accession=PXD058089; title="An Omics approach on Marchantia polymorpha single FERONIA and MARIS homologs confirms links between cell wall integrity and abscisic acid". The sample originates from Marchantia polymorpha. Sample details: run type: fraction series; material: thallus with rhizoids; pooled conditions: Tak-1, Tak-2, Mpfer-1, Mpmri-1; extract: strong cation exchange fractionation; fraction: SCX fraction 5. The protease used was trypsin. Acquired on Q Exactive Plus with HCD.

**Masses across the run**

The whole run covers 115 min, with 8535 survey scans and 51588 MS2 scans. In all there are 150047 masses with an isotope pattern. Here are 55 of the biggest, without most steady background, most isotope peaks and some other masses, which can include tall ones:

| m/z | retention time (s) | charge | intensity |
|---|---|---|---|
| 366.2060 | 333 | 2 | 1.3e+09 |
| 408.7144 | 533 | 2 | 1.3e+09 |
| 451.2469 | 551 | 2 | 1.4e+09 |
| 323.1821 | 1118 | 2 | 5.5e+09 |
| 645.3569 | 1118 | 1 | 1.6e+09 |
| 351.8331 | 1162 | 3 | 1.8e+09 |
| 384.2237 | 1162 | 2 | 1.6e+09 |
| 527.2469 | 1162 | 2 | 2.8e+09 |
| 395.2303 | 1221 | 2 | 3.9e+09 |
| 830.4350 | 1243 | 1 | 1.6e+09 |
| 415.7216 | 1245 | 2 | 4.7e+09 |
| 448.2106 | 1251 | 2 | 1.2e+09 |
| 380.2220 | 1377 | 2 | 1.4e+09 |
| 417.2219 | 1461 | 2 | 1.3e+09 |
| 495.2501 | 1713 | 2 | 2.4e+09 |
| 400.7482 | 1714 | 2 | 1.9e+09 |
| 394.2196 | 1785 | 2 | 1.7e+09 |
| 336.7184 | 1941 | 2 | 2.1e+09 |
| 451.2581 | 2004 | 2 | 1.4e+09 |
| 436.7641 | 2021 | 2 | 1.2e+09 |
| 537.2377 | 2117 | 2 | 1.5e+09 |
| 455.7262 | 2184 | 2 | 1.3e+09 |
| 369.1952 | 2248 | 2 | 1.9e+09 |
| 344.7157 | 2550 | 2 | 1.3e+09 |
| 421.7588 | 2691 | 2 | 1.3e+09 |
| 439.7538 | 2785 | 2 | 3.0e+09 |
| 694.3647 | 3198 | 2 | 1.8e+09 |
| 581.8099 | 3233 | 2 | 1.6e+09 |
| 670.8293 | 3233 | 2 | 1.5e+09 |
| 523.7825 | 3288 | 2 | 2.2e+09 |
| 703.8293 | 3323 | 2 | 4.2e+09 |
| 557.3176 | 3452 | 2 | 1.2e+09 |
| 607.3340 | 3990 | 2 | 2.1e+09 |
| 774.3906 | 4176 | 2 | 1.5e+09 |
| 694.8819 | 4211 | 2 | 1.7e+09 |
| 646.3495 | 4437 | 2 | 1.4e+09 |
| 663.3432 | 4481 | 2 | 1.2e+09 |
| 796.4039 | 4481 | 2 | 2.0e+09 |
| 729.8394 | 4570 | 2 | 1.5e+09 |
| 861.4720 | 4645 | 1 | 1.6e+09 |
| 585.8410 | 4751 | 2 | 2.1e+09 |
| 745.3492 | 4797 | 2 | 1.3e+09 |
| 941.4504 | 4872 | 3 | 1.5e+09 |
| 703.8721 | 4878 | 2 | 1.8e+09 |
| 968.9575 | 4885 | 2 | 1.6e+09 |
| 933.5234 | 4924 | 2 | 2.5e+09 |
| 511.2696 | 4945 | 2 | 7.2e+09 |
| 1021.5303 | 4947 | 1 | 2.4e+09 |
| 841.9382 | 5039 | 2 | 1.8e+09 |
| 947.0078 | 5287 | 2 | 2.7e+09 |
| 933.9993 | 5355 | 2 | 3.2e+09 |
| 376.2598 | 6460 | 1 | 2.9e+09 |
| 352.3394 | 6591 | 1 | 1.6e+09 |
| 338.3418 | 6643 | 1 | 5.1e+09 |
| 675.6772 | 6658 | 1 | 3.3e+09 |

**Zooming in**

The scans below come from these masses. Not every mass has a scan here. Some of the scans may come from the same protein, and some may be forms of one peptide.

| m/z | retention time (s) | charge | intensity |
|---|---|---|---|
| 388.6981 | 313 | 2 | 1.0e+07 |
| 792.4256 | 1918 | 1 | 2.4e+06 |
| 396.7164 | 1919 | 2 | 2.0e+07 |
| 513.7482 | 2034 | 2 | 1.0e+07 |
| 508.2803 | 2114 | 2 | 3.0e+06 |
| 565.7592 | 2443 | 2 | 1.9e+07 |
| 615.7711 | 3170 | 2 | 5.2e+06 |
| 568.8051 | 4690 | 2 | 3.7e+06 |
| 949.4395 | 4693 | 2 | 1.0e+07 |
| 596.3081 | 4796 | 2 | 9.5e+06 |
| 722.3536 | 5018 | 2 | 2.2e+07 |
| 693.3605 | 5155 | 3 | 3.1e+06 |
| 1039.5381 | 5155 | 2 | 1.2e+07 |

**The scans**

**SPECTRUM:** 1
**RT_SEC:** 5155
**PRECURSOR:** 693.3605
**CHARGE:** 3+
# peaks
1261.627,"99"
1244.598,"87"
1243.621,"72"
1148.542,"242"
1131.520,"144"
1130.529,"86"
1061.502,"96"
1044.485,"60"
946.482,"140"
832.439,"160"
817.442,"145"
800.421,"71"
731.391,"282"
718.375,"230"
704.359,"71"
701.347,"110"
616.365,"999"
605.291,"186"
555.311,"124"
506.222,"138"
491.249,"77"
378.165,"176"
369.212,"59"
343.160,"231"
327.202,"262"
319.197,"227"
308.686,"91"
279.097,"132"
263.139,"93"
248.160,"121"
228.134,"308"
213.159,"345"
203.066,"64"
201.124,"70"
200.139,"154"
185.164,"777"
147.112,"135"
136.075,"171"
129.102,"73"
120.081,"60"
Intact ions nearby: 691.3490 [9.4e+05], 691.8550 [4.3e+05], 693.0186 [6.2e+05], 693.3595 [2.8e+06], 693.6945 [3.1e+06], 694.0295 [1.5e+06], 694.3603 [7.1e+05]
Best match: VINLDYVLSDNTDPSIATK
Confidence: confident
Fragment annotation:
616.365 → y_6
185.164 → a_2
213.159 → b_2
228.134 → IN internal
731.391 → y_7
327.202 → b_3
1148.542 → y_11
343.160 → NLD internal
718.375 → b_6
319.197 → y_3
378.165 → DYV internal
136.075 → Y immonium
832.439 → y_8
200.139 → IN-CO internal
817.442 → b_7
1131.520 → y_11-NH3
946.482 → y_9
506.222 → NLDY internal
147.112 → y_1
279.097 → DY internal
555.311 → b_5
248.160 → y_2
701.347 → b_6-NH3
1261.627 → y_12
1061.502 → y_10
263.139 → YV internal
308.686 → y_6++
1244.598 → y_12-NH3
1130.529 → y_11-H2O
491.249 → LDYV internal
129.102 → y_1-H2O
1243.621 → y_12-H2O
800.421 → b_7-NH3
201.124 → LS internal
203.066 → SD internal
1044.485 → y_10-NH3
369.212 → PSIA internal

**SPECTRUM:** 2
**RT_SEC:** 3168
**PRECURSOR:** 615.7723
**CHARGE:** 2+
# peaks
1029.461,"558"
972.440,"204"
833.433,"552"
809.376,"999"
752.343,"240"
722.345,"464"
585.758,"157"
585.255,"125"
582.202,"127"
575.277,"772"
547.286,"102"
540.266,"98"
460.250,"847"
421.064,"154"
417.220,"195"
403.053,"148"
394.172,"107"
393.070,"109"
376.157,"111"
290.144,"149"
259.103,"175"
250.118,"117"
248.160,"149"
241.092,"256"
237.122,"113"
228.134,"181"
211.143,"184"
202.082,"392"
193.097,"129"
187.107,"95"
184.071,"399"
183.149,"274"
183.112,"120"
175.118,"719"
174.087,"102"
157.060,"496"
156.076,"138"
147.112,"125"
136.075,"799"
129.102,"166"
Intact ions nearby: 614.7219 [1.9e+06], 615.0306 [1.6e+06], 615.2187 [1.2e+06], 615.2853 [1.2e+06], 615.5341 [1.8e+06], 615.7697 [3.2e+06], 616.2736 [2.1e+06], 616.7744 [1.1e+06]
Best match: no peptide assigned

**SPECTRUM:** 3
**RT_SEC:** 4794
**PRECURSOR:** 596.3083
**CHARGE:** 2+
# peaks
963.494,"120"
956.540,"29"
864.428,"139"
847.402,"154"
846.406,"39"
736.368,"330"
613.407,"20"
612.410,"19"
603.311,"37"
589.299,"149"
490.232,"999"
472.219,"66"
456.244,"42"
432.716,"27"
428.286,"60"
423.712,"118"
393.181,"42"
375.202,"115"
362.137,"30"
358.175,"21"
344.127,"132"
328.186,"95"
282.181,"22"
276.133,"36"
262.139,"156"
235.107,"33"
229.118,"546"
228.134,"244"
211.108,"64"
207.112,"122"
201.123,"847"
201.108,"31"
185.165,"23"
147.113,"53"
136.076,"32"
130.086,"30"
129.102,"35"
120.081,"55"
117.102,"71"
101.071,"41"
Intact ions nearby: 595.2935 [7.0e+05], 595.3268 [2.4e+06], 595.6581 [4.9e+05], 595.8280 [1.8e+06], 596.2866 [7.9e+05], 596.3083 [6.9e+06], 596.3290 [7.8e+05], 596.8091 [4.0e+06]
Best match: DIVQFVPMDK
Confidence: confident
Fragment annotation:
490.232 → y_4
201.123 → a_2
229.118 → b_2
736.368 → y_6
228.134 → VQ internal
262.139 → y_2
847.402 → y_7-NH3
589.299 → y_5
864.428 → y_7
344.127 → PMD internal
963.494 → y_8
423.712 → y_7-H2O++
375.202 → VQF internal
328.186 → b_3
472.219 → y_4-H2O
211.108 → b_2-H2O
120.081 → F immonium
147.113 → y_1
393.181 → y_3
456.244 → b_4
101.071 → Q immonium
603.311 → b_5
276.133 → QF internal
129.102 → y_1-H2O
130.086 → y_1-NH3
432.716 → y_7++

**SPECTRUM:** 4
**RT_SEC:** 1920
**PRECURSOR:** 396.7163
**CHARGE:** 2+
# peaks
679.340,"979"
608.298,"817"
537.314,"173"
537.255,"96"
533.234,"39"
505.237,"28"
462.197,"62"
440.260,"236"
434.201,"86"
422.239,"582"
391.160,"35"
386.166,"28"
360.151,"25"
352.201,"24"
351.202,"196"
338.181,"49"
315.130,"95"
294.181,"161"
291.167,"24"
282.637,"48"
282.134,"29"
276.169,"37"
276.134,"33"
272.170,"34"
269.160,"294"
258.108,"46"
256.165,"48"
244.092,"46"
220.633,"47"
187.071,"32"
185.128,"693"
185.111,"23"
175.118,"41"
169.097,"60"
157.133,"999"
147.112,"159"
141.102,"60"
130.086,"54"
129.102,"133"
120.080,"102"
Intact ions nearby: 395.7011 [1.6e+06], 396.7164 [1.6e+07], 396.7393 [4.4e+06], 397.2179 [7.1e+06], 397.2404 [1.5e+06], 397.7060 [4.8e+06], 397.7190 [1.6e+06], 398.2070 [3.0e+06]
Best match: LAADAGFK
Confidence: confident
Fragment annotation:
157.133 → a_2
679.340 → y_7
608.298 → y_6
185.128 → b_2
422.239 → y_4
351.202 → y_3
294.181 → y_2
147.112 → y_1
129.102 → y_1-H2O
120.080 → F immonium
315.130 → ADAG internal
130.086 → y_1-NH3
256.165 → b_3
258.108 → AAD internal
244.092 → DAG internal
276.169 → y_2-H2O
391.160 → DAGF internal
276.134 → AGF internal
187.071 → AD internal

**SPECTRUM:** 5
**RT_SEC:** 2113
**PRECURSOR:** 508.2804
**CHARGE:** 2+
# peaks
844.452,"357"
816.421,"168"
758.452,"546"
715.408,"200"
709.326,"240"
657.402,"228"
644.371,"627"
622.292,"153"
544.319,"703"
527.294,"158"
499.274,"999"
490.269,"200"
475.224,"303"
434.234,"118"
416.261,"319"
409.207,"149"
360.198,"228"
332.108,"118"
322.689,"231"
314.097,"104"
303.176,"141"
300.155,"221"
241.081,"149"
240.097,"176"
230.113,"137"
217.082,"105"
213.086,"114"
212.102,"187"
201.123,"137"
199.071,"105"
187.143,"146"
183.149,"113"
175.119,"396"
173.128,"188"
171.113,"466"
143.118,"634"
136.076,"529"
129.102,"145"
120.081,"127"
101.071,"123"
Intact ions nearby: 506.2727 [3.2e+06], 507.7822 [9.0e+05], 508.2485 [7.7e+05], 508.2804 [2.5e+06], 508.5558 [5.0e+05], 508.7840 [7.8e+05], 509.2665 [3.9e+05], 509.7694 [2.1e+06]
Best match: QETIQLQR
Confidence: confident
Fragment annotation:
499.274 → p-H2O++
544.319 → y_4
758.452 → y_6
175.119 → y_1
416.261 → y_3
657.402 → y_5
240.097 → b_2-H2O
527.294 → y_4-NH3
241.081 → b_2-NH3
303.176 → y_2
230.113 → a_2
101.071 → a_1

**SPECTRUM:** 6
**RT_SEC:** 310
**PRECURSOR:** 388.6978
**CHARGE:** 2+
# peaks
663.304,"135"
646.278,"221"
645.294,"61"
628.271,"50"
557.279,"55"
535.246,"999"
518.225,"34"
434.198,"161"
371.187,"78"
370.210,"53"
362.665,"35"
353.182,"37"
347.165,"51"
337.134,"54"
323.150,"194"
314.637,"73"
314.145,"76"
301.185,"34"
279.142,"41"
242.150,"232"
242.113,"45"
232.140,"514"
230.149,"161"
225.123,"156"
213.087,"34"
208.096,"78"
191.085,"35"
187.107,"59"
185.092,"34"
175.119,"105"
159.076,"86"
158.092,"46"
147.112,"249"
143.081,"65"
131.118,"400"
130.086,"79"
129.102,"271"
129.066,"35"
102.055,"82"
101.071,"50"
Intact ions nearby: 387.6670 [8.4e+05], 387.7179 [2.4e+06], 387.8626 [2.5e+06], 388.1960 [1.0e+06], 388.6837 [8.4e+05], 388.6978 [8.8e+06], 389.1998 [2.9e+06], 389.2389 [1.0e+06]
Best match: LQTSDGR
Confidence: confident
Fragment annotation:
535.246 → y_5
232.140 → y_2
242.150 → b_2
646.278 → y_6-NH3
323.150 → y_6-H2O++
434.198 → y_4
225.123 → b_2-NH3
663.304 → y_6
175.119 → y_1
645.294 → y_6-H2O
347.165 → y_3
101.071 → Q immonium
158.092 → y_1-NH3

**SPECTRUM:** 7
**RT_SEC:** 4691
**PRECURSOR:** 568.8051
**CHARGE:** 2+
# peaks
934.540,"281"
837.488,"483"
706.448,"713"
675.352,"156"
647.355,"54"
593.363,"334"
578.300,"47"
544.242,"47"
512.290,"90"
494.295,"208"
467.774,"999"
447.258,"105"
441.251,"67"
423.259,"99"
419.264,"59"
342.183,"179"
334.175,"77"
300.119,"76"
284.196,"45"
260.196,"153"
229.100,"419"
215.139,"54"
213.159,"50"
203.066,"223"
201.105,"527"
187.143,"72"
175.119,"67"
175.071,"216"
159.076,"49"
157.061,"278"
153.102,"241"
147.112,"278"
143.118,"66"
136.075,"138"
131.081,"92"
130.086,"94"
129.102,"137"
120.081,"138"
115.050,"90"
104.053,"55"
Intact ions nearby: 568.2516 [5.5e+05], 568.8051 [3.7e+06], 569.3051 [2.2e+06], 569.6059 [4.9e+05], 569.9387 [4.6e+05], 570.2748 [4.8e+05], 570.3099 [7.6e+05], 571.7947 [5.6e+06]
Best match: SDPMLVAYIK
Confidence: confident
Fragment annotation:
467.774 → y_8++
706.448 → y_6
201.105 → PM-CO internal
837.488 → y_7
229.100 → PM internal
593.363 → y_5
934.540 → y_8
147.112 → y_1
203.066 → b_2
175.071 → a_2
494.295 → y_4
342.183 → PML internal
675.352 → PMLVAY internal
260.196 → y_2
136.075 → Y immonium
129.102 → y_1-H2O
447.258 → LVAY internal
423.259 → y_3
130.086 → y_1-NH3
512.290 → PMLVA internal
334.175 → VAY internal
300.119 → b_3
441.251 → PMLV internal
104.053 → M immonium
213.159 → LV internal
544.242 → b_5
284.196 → LVA internal

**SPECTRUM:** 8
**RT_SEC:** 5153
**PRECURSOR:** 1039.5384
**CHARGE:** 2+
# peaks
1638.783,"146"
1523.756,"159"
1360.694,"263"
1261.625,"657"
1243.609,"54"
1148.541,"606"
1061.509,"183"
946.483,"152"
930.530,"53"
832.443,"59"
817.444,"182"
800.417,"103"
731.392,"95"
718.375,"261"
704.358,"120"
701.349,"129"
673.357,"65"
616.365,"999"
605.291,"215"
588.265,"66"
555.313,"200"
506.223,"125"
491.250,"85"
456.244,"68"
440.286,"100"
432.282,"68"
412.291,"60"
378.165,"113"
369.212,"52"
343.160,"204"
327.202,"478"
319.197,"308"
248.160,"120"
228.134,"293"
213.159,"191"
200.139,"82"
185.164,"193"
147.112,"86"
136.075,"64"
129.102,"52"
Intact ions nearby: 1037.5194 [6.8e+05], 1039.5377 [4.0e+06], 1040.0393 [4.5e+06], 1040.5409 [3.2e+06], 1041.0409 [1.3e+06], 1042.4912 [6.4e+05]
Same neutral mass as scan 1, in a different charge state and at about the same time. Recurring here: scan 1's y_3, y_6, y_7, y_8, y_9, y_10, y_11 and y_12.
Best match: VINLDYVLSDNTDPSIATK
Confidence: confident
Fragment annotation:
616.365 → y_6
1261.625 → y_12
1148.541 → y_11
327.202 → b_3
319.197 → y_3
228.134 → IN internal
1360.694 → y_13
718.375 → b_6
343.160 → NLD internal
555.313 → b_5
185.164 → a_2
213.159 → b_2
1061.509 → y_10
817.444 → b_7
1523.756 → y_14
946.483 → y_9
1638.783 → y_15
701.349 → b_6-NH3
506.223 → NLDY internal
248.160 → y_2
378.165 → DYV internal
800.417 → b_7-NH3
440.286 → b_4
731.392 → y_7
147.112 → y_1
491.250 → LDYV internal
200.139 → IN-CO internal
456.244 → INLD internal
432.282 → y_4
136.075 → Y immonium
412.291 → a_4
832.443 → y_8
1243.609 → y_12-H2O
930.530 → b_8
369.212 → PSIA internal
129.102 → y_1-H2O

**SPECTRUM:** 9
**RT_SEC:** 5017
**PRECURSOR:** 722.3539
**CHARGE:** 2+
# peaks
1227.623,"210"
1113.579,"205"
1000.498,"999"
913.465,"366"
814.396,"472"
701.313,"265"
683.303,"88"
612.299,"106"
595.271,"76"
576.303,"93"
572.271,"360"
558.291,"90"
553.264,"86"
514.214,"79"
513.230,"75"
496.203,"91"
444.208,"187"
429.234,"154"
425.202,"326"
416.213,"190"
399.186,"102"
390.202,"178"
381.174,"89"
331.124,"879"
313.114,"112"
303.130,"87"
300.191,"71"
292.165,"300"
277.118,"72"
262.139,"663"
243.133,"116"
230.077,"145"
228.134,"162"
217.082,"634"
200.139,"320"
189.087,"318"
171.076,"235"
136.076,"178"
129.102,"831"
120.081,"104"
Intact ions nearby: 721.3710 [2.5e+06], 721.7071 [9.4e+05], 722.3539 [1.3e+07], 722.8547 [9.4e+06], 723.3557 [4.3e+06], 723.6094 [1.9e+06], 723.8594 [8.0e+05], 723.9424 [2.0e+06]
Best match: TDNLSVLEFYKD
Confidence: confident
Fragment annotation:
1000.498 → y_8
331.124 → b_3
262.139 → y_2
217.082 → b_2
814.396 → y_6
913.465 → y_7
572.271 → y_4
425.202 → y_3
200.139 → NL-CO internal
189.087 → a_2
292.165 → YK internal
701.313 → y_5
1227.623 → y_10
1113.579 → y_9
416.213 → a_4
444.208 → b_4
136.076 → Y immonium
390.202 → LEF internal
228.134 → NL internal
429.234 → SVLE internal
230.077 → DN internal
243.133 → LE internal
313.114 → b_3-H2O
612.299 → b_6-H2O
120.081 → F immonium
399.186 → y_6-NH3++
683.303 → y_5-H2O
303.130 → a_3
553.264 → LEFY internal
514.214 → b_5-NH3
513.230 → b_5-H2O
277.118 → EF internal
300.191 → LSV internal

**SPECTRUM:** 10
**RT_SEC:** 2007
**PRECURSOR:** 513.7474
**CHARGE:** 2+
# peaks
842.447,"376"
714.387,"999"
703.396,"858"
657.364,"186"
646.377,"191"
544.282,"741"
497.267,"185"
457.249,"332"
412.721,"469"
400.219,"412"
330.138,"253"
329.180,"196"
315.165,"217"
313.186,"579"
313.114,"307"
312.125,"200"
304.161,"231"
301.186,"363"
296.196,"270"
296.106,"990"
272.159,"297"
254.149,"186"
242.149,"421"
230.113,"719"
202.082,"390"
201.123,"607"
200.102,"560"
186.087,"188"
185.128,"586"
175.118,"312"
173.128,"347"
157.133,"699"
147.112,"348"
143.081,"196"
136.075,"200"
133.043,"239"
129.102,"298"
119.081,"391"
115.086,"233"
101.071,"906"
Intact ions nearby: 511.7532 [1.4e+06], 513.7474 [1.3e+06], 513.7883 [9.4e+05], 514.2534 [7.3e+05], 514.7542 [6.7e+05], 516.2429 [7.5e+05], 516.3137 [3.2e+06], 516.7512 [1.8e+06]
Best match: C(cam)YGPTSTLK
Confidence: likely
Fragment annotation:
296.106 → a_2
703.396 → y_7
147.112 → y_1
129.102 → y_1-H2O
133.043 → a_1
136.075 → Y immonium
646.377 → y_6

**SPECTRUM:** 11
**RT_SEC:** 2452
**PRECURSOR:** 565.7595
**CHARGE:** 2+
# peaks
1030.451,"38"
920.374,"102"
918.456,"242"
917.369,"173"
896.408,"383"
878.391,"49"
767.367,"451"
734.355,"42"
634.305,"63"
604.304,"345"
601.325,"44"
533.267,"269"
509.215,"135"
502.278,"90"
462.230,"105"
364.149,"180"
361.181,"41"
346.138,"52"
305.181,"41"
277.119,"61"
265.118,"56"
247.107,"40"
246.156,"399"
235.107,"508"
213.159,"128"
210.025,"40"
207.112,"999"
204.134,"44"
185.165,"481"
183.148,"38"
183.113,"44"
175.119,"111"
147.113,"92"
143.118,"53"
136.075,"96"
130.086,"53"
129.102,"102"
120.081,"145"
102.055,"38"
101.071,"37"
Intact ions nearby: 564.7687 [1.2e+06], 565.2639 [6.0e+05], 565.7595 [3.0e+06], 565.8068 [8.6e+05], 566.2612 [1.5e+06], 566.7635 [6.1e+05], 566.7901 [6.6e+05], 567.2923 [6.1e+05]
Best match: SFEYAATDAR
Confidence: confident
Fragment annotation:
207.112 → a_2
235.107 → b_2
767.367 → y_7
246.156 → y_2
896.408 → y_8
604.304 → y_6
533.267 → y_5
364.149 → b_3
120.081 → F immonium
175.119 → y_1
462.230 → y_4
136.075 → Y immonium
277.119 → FE internal
346.138 → b_3-H2O
878.391 → y_8-H2O
361.181 → y_3
102.055 → E immonium

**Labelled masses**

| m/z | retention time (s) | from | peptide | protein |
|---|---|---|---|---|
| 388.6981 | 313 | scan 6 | LQTSDGR | C2 domain-containing protein (A0A176W2E8) |
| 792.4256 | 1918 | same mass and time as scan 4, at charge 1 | LAADAGFK | O-methyltransferase domain-containing protein (A0A176WA84) |
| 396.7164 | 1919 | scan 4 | LAADAGFK | O-methyltransferase domain-containing protein (A0A176WA84) |
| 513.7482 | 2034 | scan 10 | C(cam)YGPTSTLK (uncertain) | O-methyltransferase domain-containing protein (A0A176WA84), if the peptide is right |
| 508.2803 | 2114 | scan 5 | QETIQLQR | C2 domain-containing protein (A0A176W2E8) |
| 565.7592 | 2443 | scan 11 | SFEYAATDAR | O-methyltransferase domain-containing protein (A0A176WA84) |
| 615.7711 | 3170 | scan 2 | not assigned | - |
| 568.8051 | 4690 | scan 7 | SDPMLVAYIK | C2 domain-containing protein (A0A176W2E8) |
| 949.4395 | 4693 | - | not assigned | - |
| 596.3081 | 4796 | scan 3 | DIVQFVPMDK | C2 domain-containing protein (A0A176W2E8) |
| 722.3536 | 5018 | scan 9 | TDNLSVLEFYKD | O-methyltransferase domain-containing protein (A0A176WA84) |
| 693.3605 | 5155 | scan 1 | VINLDYVLSDNTDPSIATK | O-methyltransferase domain-containing protein (A0A176WA84) |
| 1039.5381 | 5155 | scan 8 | VINLDYVLSDNTDPSIATK | O-methyltransferase domain-containing protein (A0A176WA84) |

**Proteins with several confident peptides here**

- Scans 1, 4, 8, 9 and 11: 4 peptides of O-methyltransferase domain-containing protein (AXG93_1474s1040, A0A176WA84). These scans cover residues 161-170, 292-310, 337-344 and 352-363 of its 363 residues. Scan 10 may belong here too.
- Scans 3, 5, 6 and 7: 4 peptides of C2 domain-containing protein (AXG93_4332s1260, A0A176W2E8). These scans cover residues 65-74, 294-301, 526-532 and 537-546 of its 587 residues.